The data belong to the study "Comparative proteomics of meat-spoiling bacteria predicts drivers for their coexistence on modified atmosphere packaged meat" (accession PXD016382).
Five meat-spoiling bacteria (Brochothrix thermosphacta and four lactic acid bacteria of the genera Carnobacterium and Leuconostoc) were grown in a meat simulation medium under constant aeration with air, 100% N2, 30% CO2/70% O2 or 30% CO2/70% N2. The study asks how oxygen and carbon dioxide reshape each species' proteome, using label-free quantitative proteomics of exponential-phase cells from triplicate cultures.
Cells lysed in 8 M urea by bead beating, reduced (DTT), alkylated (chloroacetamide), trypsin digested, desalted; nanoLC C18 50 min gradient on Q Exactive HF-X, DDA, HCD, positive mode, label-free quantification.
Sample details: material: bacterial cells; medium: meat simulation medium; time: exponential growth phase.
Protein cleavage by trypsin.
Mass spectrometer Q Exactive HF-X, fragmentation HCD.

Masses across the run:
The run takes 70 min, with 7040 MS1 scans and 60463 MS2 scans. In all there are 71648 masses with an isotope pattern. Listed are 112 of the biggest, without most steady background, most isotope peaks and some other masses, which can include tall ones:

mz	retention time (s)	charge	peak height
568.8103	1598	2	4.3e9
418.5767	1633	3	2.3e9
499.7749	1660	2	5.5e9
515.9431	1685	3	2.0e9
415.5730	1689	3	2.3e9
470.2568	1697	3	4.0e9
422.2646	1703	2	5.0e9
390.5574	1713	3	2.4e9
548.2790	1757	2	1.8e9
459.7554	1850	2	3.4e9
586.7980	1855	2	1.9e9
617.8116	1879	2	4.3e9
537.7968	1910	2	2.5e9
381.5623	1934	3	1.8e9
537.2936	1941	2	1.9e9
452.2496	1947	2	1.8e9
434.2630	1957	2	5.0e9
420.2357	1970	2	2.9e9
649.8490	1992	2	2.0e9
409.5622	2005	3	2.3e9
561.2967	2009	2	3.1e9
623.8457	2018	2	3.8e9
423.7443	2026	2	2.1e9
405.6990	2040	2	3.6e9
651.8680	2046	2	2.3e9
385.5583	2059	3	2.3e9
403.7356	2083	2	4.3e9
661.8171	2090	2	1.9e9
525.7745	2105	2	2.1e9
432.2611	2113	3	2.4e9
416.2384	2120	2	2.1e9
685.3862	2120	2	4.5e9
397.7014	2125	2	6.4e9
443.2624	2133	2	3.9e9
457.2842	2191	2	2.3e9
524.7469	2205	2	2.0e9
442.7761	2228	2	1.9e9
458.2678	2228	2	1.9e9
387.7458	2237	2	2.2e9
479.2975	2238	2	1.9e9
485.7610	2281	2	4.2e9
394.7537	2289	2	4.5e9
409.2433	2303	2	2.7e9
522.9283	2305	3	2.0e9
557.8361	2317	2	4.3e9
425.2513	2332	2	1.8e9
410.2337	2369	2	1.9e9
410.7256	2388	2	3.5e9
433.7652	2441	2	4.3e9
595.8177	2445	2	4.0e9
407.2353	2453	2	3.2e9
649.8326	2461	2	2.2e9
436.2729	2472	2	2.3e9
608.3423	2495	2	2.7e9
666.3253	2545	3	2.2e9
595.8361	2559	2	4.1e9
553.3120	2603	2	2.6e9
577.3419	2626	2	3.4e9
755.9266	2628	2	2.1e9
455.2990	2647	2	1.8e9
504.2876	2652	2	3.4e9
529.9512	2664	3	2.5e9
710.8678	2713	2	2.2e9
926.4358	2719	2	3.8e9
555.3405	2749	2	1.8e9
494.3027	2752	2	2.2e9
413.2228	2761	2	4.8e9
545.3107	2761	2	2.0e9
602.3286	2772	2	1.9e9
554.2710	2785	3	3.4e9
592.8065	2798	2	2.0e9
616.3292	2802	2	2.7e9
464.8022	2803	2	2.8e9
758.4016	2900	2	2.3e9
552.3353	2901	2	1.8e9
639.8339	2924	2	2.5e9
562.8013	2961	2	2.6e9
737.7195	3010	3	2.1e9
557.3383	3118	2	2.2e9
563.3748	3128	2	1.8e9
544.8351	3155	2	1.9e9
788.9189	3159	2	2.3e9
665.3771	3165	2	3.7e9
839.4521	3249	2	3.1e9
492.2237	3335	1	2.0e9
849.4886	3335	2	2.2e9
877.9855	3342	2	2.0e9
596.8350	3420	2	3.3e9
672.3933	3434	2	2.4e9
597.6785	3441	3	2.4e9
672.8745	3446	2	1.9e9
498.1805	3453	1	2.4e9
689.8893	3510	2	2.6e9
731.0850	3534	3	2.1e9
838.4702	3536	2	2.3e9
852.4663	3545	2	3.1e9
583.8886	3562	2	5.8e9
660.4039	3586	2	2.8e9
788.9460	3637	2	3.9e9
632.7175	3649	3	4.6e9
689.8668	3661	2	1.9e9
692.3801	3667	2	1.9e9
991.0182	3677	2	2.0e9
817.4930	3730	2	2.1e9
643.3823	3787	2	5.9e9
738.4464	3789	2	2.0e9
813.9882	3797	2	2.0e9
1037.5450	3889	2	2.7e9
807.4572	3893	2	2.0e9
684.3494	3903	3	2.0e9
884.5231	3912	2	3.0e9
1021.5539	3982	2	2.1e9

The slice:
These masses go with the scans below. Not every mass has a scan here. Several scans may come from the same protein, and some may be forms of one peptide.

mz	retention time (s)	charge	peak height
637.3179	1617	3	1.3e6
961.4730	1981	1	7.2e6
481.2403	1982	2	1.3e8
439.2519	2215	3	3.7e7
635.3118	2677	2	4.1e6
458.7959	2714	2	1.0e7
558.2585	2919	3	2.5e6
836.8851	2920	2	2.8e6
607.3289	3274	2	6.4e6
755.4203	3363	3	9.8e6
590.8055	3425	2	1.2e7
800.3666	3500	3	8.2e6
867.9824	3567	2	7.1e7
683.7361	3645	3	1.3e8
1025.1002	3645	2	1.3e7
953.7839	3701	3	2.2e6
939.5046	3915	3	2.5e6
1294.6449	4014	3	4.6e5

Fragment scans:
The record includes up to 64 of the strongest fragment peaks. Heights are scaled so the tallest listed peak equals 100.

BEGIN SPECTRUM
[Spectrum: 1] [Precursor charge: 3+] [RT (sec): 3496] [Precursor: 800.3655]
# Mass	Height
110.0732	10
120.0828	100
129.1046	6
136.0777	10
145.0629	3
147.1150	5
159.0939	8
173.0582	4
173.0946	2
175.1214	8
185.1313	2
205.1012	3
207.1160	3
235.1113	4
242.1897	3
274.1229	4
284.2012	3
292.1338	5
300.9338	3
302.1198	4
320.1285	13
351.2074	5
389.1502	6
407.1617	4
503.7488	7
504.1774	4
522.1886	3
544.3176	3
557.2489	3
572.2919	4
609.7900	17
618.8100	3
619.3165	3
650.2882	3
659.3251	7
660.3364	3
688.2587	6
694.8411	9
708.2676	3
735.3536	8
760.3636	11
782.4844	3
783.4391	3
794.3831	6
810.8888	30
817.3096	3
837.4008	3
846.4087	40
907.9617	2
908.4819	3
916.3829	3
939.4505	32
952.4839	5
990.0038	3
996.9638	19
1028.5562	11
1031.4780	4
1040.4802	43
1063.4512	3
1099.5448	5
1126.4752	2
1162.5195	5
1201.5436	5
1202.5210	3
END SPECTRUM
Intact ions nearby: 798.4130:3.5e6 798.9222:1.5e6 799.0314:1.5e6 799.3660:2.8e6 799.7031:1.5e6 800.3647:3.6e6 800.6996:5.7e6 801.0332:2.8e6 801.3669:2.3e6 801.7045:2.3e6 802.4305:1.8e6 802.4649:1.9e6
Peptide: DGFSDWATMAVPDRDSYYFR 99%
Protein: DUF1349 domain-containing protein (CNY62_05035, A0A1D2LBB2)
Labelled peaks: 120.0828 imm F, 136.0777 imm Y, 145.0629 a2, 159.0939 imm W, 173.0582 b2, 173.0946 internal AT, 175.1214 y1, 205.1012 internal GF, 207.1160 internal FS-CO, 235.1113 internal FS, 292.1338 a3, 302.1198 b3-H2O, 320.1285 b3, 389.1502 b4-H2O, 407.1617 b4, 503.7488 y7++, 504.1774 b5-H2O, 522.1886 b5, 609.7900 y9++, 659.3251 y10++, 694.8411 y11++, 708.2676 b6, 735.3536 y5, 760.3636 y12++, 810.8888 y13++, 837.4008 y14-H2O++, 846.4087 y14++, 939.4505 y15++, 996.9638 y16++, 1031.4780 y17-H2O++, 1040.4802 y17++, 1201.5436 y9-NH3

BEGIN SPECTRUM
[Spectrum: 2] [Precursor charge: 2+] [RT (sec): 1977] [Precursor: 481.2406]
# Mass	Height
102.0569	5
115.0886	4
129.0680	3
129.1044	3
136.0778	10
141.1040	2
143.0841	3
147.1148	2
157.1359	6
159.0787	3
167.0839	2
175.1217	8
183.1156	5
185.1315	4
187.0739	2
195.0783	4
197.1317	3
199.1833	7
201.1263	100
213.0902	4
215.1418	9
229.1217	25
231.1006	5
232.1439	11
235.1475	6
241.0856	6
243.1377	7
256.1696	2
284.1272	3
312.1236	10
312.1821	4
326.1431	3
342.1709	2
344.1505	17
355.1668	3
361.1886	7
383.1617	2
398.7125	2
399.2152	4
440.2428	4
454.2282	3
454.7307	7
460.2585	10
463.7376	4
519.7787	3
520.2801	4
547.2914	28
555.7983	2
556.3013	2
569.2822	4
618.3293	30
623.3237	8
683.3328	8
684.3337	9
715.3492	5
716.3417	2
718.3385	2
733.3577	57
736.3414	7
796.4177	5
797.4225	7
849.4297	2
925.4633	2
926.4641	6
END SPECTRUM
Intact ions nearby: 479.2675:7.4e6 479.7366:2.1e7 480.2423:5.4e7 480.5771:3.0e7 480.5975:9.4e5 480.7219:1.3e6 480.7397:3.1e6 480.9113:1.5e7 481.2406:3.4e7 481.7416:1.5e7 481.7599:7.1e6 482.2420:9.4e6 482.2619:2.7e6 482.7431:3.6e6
Peptide: DLDASVEGR 99%
Protein: Hypoxanthine phosphoribosyltransferase (hpt, A0A1D2L0M0)
Labelled peaks: 102.0569 imm E, 159.0787 internal AS, 175.1217 y1, 187.0739 internal DA, 201.1263 a2, 229.1217 b2, 232.1439 y2, 326.1431 b3-H2O, 344.1505 b3, 361.1886 y3, 460.2585 y4, 547.2914 y5, 618.3293 y6, 715.3492 y7-H2O, 733.3577 y7
Likely interfering peptide: EEAALEINEQHR, charge 3, m/z 480.24; its peaks: 312.1821 y2, 440.2428 y3, 683.3328 y5, 796.4177 y6, 925.4633 y7

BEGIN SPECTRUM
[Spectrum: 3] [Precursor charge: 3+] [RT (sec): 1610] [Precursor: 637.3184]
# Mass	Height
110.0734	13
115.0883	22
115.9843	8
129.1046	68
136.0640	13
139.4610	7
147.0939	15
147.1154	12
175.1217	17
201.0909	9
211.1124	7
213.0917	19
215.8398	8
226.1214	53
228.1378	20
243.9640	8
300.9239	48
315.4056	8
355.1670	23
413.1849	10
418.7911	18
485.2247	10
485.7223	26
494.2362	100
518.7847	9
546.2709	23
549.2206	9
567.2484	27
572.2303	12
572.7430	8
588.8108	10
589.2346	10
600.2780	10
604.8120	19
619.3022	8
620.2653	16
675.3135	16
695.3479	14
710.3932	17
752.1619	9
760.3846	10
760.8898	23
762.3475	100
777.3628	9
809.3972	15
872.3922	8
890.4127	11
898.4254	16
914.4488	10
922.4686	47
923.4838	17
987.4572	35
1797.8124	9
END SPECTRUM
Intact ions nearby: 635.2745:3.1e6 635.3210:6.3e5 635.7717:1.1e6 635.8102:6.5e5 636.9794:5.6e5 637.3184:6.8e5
Peptide: unassigned

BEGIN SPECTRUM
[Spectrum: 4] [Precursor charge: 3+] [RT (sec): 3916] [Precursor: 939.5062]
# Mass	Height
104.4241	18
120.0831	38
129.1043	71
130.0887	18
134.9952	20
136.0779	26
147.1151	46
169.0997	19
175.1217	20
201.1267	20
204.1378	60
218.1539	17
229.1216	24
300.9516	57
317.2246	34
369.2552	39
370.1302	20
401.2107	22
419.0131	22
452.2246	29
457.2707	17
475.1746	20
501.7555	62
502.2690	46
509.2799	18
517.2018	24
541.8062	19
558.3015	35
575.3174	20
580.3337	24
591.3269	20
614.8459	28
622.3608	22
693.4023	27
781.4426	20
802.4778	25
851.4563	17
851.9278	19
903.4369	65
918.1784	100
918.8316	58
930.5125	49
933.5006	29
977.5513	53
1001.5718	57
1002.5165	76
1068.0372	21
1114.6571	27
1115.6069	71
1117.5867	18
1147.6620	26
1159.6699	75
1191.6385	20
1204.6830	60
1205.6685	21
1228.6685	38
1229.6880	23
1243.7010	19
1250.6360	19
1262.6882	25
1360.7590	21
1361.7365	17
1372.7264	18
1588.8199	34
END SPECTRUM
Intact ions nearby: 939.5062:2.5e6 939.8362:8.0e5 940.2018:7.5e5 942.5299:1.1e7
Peptide: M(+15.99)REDILEVLISEEEIAQKVEELGK 99%
Protein: Hypoxanthine phosphoribosyltransferase (hpt, A0A1D2L0M0)
Labelled peaks: 129.1043 y1-H2O, 130.0887 y1-NH3, 147.1151 y1, 204.1378 y2, 317.2246 y3, 452.2246 b7++, 475.1746 internal SEEE, 501.7555 b8++, 558.3015 b9++, 575.3174 y5, 614.8459 b10++, 622.3608 y11++, 802.4778 y7, 851.4563 y15++, 851.9278 b14++, 903.4369 b7, 930.5125 y8, 933.5006 precursor-H2O+++, 1001.5718 y9, 1002.5165 b8, 1114.6571 y10, 1115.6069 b9, 1228.6685 b10, 1243.7010 y11, 1250.6360 b21++, 1372.7264 y12, 1588.8199 y14
Likely interfering peptide: VSDVKPGQWLAIYGVGGLGNLALQYAK, charge 3, m/z 939.86; its peaks: 218.1539 y2, 401.2107 b4, 509.2799 y4, 693.4023 y6, 977.5513 y9, 1147.6620 y11, 1204.6830 y12

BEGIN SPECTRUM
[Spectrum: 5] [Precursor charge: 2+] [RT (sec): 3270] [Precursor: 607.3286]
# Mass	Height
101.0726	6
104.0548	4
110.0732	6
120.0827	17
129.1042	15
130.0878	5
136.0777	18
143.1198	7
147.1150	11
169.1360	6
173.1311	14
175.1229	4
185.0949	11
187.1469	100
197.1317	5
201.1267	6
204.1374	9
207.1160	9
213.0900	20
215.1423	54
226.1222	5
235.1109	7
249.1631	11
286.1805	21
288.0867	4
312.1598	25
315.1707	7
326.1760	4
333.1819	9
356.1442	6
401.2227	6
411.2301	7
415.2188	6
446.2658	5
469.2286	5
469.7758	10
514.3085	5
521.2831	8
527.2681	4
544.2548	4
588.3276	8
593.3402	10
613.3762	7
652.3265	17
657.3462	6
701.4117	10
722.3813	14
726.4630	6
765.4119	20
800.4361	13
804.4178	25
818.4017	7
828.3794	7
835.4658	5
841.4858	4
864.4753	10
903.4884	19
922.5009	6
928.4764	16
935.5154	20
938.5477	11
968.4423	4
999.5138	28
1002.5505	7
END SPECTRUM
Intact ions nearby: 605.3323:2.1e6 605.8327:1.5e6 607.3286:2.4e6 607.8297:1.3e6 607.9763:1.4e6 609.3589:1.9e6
Peptide: TLAYLMNM(+15.99)LK 95%
Protein: Hypoxanthine phosphoribosyltransferase (hpt, A0A1D2L0M0)
Labelled peaks: 104.0548 imm M, 129.1042 y1-H2O, 130.0878 y1-NH3, 136.0777 imm Y, 147.1150 y1, 187.1469 a2, 197.1317 b2-H2O, 207.1160 internal AY-CO, 215.1423 b2, 235.1109 internal AY, 286.1805 b3, 521.2831 y4, 588.3276 y5-CH4SO, 652.3265 y5, 701.4117 y6-CH4SO, 765.4119 y6, 864.4753 y7-CH4SO, 928.4764 y7, 935.5154 y8-CH4SO, 999.5138 y8
Likely interfering peptide: MSHISTGGGASLEFIEGK, charge 3, m/z 607.64; its peaks: 204.1374 y2, 333.1819 y3, 356.1442 b3, 446.2658 y4, 469.2286 b4, 593.3402 y5, 722.3813 y6, 828.3794 b9, 835.4658 y7, 922.5009 y8

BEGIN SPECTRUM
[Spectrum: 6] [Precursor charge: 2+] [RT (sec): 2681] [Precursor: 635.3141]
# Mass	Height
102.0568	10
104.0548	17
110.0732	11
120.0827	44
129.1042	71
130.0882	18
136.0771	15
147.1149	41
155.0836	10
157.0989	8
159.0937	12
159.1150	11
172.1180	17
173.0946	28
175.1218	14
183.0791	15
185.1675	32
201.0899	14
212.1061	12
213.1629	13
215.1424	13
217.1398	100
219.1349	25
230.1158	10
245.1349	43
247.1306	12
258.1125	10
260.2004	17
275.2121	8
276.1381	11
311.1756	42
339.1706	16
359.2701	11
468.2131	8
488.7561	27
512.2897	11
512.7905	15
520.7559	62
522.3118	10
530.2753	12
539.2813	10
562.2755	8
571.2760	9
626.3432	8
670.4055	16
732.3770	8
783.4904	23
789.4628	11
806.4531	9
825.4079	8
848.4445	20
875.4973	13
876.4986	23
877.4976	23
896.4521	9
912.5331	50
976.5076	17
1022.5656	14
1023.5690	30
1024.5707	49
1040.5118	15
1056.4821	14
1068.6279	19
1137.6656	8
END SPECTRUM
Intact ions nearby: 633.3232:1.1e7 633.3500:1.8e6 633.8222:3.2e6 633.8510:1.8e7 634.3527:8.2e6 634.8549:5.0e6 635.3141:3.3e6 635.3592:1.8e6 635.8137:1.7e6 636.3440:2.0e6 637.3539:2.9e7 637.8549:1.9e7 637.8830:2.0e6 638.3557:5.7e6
Peptide: GATPFM(+15.99)M(+15.99)DLVR 90%
Protein: Hypoxanthine phosphoribosyltransferase (hpt, A0A1D2L0M0)
Labelled peaks: 104.0548 imm M, 120.0827 imm F, 175.1218 y1, 212.1061 b3-H2O, 230.1158 b3, 520.7559 y8++, 562.2755 y9-H2O++, 571.2760 y9++

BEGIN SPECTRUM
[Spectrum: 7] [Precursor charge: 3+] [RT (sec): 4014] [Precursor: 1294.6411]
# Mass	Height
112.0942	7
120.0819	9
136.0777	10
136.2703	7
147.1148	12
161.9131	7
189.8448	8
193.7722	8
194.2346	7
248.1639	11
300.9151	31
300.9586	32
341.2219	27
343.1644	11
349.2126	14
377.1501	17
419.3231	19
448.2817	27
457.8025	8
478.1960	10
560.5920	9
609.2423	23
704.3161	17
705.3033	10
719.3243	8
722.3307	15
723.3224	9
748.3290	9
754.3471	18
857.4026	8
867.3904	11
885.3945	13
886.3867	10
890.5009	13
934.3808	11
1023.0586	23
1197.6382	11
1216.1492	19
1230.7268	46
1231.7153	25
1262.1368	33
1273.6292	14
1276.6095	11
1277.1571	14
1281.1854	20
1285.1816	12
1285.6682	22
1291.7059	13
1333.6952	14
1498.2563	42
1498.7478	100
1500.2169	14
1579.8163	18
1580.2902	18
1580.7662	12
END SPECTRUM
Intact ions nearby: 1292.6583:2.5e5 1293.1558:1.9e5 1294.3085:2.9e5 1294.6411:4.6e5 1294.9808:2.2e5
Peptide: MTFNDLYPTMSWYNAPAEMQVDTEKELLIVTTK selected as M+2 60%; else MTFNDLYPTMSWYN(+0.98)APAEMQVDTEKELLIVTTK selected as M+1 30%
Either deamidation, or the instrument picked a heavier isotope.
Protein: DUF1349 domain-containing protein (CNY62_05035, A0A1D2LBB2)
Labelled peaks, assuming the first: 120.0819 imm F, 136.0777 imm Y, 147.1148 y1, 248.1639 y2, 343.1644 internal NDL, 349.2126 y3, 377.1501 internal FND, 448.2817 y4, 478.1960 internal TFND, 609.2423 b5, 704.3161 b6-H2O, 705.3033 b6-NH3, 722.3307 b6, 857.4026 a7, 867.3904 b7-H2O, 885.3945 b7, 1023.0586 y18++, 1333.6952 y23++, 1498.2563 y26++, 1498.7478 y26++ isotope

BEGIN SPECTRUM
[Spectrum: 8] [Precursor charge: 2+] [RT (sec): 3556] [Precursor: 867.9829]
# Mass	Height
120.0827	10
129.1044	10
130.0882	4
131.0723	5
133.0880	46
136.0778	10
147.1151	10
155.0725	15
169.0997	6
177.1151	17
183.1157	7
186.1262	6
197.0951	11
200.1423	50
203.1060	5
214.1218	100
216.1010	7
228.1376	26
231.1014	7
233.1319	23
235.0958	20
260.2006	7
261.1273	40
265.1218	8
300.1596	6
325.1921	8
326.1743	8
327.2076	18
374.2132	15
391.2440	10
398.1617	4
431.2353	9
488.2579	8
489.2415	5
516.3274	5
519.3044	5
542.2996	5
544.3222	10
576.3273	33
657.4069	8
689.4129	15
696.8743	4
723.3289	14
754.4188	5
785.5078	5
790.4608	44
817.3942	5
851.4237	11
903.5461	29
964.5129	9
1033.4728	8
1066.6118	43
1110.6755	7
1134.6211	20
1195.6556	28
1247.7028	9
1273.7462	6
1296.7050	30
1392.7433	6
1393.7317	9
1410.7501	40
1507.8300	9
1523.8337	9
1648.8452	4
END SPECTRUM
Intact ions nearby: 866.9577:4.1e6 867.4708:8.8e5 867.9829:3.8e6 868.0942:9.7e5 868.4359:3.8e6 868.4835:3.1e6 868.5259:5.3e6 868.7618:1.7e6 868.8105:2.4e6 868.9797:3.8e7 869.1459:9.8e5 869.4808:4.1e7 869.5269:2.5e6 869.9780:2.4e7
Peptide: NLPYIGILKPEVYTD 99%
Protein: Hypoxanthine phosphoribosyltransferase (hpt, A0A1D2L0M0)
Labelled peaks: 136.0778 imm Y, 200.1423 a2, 228.1376 b2, 235.0958 y2, 325.1921 b3, 326.1743 internal PEV, 374.2132 internal LPY, 398.1617 y3, 431.2353 internal PYIG, 488.2579 b4, 489.2415 internal PEVY, 544.3222 internal PYIGI, 657.4069 internal PYIGIL, 723.3289 y6, 754.4188 y13++, 851.4237 y7, 964.5129 y8, 1134.6211 y10, 1247.7028 y11, 1507.8300 y13
Likely interfering peptide: VNINTEYITLGQMLK, charge 2, m/z 868.98; its peaks: 147.1151 y1, 214.1218 b2, 260.2006 y2, 327.2076 b3, 391.2440 y3, 519.3044 y4, 542.2996 b5, 576.3273 y5, 689.4129 y6, 790.4608 y7, 903.5461 y8, 1066.6118 y9, 1195.6556 y10, 1296.7050 y11, 1410.7501 y12, 1523.8337 y13

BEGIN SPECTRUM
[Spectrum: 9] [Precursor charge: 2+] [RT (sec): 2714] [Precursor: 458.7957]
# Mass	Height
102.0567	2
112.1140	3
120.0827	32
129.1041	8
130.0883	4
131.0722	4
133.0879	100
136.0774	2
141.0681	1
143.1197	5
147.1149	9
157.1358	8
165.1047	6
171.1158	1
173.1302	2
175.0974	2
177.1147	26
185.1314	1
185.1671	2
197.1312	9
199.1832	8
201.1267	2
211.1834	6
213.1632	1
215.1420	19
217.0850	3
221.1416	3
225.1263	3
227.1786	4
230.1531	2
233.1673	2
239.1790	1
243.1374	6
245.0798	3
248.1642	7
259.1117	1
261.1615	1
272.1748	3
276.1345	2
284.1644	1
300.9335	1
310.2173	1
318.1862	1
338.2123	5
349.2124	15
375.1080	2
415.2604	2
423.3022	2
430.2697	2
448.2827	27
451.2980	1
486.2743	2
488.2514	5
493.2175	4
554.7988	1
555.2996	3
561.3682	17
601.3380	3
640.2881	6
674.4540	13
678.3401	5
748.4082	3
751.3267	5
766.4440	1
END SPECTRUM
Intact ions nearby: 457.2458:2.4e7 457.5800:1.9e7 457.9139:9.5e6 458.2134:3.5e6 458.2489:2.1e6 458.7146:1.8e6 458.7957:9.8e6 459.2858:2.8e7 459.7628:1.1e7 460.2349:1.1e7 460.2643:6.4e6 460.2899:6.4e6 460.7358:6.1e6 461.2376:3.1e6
Peptide: ELLIVTTK 99%
Protein: DUF1349 domain-containing protein (CNY62_05035, A0A1D2LBB2)
Labelled peaks: 102.0567 a1, 129.1041 y1-H2O, 130.0883 y1-NH3, 147.1149 y1, 215.1420 a2, 225.1263 b2-H2O, 230.1531 y2-H2O, 243.1374 b2, 248.1642 y2, 338.2123 b3-H2O, 349.2124 y3, 415.2604 internal IVTT, 430.2697 y4-H2O, 448.2827 y4, 451.2980 b4-H2O, 561.3682 y5, 674.4540 y6
Likely interfering peptide: GLFISEPR, charge 2, m/z 459.76; its peaks: 171.1158 b2, 272.1748 y2, 318.1862 b3, 488.2514 y4, 601.3380 y5, 748.4082 y6

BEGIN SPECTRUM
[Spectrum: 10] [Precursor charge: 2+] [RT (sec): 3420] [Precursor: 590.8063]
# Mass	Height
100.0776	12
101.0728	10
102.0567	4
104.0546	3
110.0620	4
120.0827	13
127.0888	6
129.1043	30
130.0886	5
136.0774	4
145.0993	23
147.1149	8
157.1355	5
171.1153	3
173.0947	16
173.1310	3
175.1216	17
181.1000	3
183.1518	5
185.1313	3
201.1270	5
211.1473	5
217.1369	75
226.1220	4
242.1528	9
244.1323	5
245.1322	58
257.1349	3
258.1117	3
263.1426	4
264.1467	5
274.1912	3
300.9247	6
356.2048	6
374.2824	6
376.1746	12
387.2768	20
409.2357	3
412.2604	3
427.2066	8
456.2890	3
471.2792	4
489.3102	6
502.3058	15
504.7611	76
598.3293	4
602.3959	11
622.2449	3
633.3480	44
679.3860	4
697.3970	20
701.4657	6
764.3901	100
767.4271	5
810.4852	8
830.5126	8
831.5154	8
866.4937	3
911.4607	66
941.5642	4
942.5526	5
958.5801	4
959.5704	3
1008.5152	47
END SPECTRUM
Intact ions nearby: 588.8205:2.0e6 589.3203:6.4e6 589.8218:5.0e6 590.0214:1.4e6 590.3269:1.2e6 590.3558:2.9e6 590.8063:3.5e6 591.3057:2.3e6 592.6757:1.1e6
Peptide: ATPFMMDLVR 99%
Protein: Hypoxanthine phosphoribosyltransferase (hpt, A0A1D2L0M0)
Labelled peaks: 104.0546 imm M, 120.0827 imm F, 145.0993 a2, 173.0947 b2, 175.1216 y1, 217.1369 internal PF-CO, 242.1528 a3, 245.1322 internal PF, 274.1912 y2, 376.1746 internal PFM, 387.2768 y3, 502.3058 y4, 504.7611 y8++, 622.2449 internal PFMMD, 633.3480 y5, 764.3901 y6, 911.4607 y7, 1008.5152 y8

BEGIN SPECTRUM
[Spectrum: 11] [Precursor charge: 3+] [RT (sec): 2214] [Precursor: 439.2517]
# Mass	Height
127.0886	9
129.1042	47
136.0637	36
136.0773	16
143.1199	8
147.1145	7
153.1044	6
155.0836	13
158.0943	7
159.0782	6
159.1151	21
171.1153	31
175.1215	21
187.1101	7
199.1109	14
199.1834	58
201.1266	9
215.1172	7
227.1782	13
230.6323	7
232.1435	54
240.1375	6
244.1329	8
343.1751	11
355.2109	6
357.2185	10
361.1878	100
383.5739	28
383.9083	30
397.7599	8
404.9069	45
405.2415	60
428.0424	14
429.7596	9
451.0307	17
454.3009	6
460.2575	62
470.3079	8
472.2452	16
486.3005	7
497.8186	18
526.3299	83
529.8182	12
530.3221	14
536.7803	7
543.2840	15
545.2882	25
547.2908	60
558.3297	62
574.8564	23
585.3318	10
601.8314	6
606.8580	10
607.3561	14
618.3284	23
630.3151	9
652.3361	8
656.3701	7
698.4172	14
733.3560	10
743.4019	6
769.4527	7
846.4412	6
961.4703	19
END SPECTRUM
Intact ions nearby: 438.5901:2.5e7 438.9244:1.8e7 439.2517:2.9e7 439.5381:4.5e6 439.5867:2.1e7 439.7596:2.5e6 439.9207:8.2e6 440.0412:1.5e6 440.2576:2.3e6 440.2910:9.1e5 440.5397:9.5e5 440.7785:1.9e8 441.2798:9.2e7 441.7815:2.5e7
Against scan 2, this peptide measures about 354.27 Da heavier. Recurring here: scan 2's y1, y2, y3, y4, y5, y6 and y7. Moved by the same mass: that scan's b3 to 698.4172 (b6 here).
Peptide: IIKDLDASVEGR 99%
Protein: Hypoxanthine phosphoribosyltransferase (hpt, A0A1D2L0M0)
Labelled peaks: 158.0943 y1-NH3, 175.1215 y1, 199.1834 a2, 215.1172 y2-NH3, 227.1782 b2, 230.6323 y4++, 232.1435 y2, 343.1751 y3-H2O, 357.2185 internal IKD, 361.1878 y3, 460.2575 y4, 470.3079 b4, 472.2452 internal KDLD, 545.2882 y10++, 547.2908 y5, 601.8314 y11++, 618.3284 y6, 698.4172 b6, 733.3560 y7, 769.4527 b7, 846.4412 y8, 961.4703 y9

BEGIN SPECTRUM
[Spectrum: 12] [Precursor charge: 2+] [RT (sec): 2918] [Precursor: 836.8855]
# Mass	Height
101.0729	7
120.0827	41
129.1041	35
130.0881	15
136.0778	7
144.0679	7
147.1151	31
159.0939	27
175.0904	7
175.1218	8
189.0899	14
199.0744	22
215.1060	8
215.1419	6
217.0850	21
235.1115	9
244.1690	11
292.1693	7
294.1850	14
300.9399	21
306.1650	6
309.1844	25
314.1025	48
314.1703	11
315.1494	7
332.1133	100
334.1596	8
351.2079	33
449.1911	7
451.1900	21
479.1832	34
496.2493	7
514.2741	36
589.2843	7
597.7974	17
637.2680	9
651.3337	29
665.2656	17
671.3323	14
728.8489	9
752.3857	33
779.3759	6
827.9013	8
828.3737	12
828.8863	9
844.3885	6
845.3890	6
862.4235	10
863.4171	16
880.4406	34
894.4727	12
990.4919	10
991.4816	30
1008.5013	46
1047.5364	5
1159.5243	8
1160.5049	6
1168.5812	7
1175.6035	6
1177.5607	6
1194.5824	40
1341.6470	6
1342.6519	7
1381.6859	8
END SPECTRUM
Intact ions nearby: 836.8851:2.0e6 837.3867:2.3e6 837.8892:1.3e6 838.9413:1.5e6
Peptide: DTDFWQQTHYGFK 99%
Protein: DUF1349 domain-containing protein (CNY62_05035, A0A1D2LBB2)
Labelled peaks: 101.0729 imm Q, 120.0827 imm F, 129.1041 y1-H2O, 130.0881 y1-NH3, 136.0778 imm Y, 147.1151 y1, 159.0939 imm W, 189.0899 a2, 199.0744 b2-H2O, 217.0850 b2, 294.1850 y2, 306.1650 internal FW-CO, 314.1025 b3-H2O, 315.1494 internal WQ, 332.1133 b3, 334.1596 internal FW, 351.2079 y3, 449.1911 internal DFW, 451.1900 a4, 479.1832 b4, 514.2741 y4, 589.2843 y9-NH3++, 597.7974 y9++, 637.2680 a5, 651.3337 y5, 665.2656 b5, 671.3323 y10++, 728.8489 y11++, 752.3857 y6, 779.3759 y12++, 828.3737 precursor-NH3++, 862.4235 y7-H2O, 863.4171 y7-NH3, 880.4406 y7, 990.4919 y8-H2O, 991.4816 y8-NH3, 1008.5013 y8, 1177.5607 y9-NH3, 1194.5824 y9, 1341.6470 y10, 1342.6519 y10 isotope

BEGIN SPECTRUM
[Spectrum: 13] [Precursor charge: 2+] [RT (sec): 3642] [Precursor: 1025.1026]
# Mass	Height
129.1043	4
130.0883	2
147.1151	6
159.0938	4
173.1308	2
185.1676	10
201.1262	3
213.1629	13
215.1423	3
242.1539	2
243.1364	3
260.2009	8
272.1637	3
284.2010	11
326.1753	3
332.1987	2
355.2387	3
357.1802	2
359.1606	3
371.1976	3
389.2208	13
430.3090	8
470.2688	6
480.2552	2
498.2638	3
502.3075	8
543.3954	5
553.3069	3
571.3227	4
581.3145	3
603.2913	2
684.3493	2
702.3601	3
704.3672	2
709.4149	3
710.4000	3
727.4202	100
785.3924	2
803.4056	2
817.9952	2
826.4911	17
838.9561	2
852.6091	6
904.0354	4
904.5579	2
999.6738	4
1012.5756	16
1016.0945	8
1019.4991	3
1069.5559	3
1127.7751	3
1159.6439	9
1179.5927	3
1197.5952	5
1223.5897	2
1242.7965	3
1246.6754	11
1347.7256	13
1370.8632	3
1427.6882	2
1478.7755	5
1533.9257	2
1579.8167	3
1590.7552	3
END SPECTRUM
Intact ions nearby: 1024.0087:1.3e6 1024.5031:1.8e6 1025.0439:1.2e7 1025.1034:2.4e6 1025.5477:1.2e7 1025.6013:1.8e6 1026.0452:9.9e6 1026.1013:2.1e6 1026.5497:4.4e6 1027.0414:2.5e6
Peptide: ELTATYQDKFPLVIGILK 99%
Protein: Hypoxanthine phosphoribosyltransferase (hpt, A0A1D2L0M0)
Labelled peaks: 129.1043 y1-H2O, 130.0883 y1-NH3, 147.1151 y1, 215.1423 a2, 243.1364 b2, 260.2009 y2, 326.1753 b3-H2O, 430.3090 y4, 498.2638 b5-H2O, 543.3954 y5, 704.3672 b12++, 817.9952 y14++, 838.9561 b15++, 852.6091 y8, 904.0354 y16++, 999.6738 y9, 1016.0945 precursor-H2O++, 1127.7751 y10, 1179.5927 b10-H2O, 1197.5952 b10, 1242.7965 y11, 1370.8632 y12, 1533.9257 y13
Likely interfering peptide: LVAADTMTSFWVPQLGGQK, charge 2, m/z 1025.04; its peaks: 213.1629 b2, 284.2010 b3, 332.1987 y3, 355.2387 b4, 389.2208 y4, 470.2688 b5, 502.3075 y5, 702.3601 b7, 727.4202 y7, 803.4056 b8, 826.4911 y8, 1012.5756 y9, 1159.6439 y10, 1223.5897 b11, 1246.6754 y11, 1347.7256 y12, 1478.7755 y13, 1579.8167 y14

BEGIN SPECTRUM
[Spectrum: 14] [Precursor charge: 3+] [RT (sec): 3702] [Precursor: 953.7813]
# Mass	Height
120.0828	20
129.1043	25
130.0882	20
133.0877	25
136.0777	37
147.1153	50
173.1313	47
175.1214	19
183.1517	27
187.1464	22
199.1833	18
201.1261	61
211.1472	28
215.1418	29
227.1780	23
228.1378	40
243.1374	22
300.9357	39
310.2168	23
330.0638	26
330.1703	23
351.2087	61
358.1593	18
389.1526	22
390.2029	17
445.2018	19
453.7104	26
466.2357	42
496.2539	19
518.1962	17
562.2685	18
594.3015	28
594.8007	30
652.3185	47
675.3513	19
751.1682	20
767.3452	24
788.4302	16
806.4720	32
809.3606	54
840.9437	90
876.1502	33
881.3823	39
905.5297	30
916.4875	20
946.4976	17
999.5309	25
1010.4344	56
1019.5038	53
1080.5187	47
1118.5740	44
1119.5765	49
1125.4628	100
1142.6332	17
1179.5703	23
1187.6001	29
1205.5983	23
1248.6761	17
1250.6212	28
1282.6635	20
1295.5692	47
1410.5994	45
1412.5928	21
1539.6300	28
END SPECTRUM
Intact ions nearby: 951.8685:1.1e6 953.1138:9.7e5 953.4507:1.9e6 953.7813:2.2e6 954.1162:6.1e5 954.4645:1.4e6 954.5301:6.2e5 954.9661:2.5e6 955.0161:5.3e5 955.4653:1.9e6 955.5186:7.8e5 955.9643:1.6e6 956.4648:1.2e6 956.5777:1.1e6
Peptide: unassigned

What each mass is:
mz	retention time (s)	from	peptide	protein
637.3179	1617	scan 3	unlabelled	-
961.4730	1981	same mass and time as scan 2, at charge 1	DLDASVEGR	hpt
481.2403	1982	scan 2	DLDASVEGR	hpt
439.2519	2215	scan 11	IIKDLDASVEGR	hpt
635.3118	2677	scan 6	GATPFM(+15.99)M(+15.99)DLVR	hpt
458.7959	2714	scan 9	ELLIVTTK	DUF1349 domain-containing protein (A0A1D2LBB2)
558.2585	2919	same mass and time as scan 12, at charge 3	DTDFWQQTHYGFK	DUF1349 domain-containing protein (A0A1D2LBB2)
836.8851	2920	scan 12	DTDFWQQTHYGFK	DUF1349 domain-containing protein (A0A1D2LBB2)
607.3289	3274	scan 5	TLAYLMNM(+15.99)LK	hpt
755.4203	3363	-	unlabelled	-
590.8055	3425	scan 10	ATPFMMDLVR	hpt
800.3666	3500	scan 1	DGFSDWATMAVPDRDSYYFR	DUF1349 domain-containing protein (A0A1D2LBB2)
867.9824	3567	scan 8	NLPYIGILKPEVYTD	hpt
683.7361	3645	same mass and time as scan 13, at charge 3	ELTATYQDKFPLVIGILK	hpt
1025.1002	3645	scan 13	ELTATYQDKFPLVIGILK	hpt
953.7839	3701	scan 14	unlabelled	-
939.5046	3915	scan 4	M(+15.99)REDILEVLISEEEIAQKVEELGK	hpt
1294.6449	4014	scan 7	MTFNDLYPTMSWYNAPAEMQVDTEKELLIVTTK selected as M+2 (uncertain)	DUF1349 domain-containing protein (A0A1D2LBB2)

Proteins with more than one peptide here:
- Scans 1, 7, 9 and 12: 4 peptides of DUF1349 domain-containing protein (CNY62_05035, A0A1D2LBB2). These scans cover residues 1-33, 35-47 and 112-131 of its 200 residues.
- Scans 2, 4, 5, 6, 8, 10, 11 and 13: 8 peptides of Hypoxanthine phosphoribosyltransferase (hpt, A0A1D2L0M0). These scans cover residues 1-53, 81-92, 106-115 and 165-179 of its 179 residues.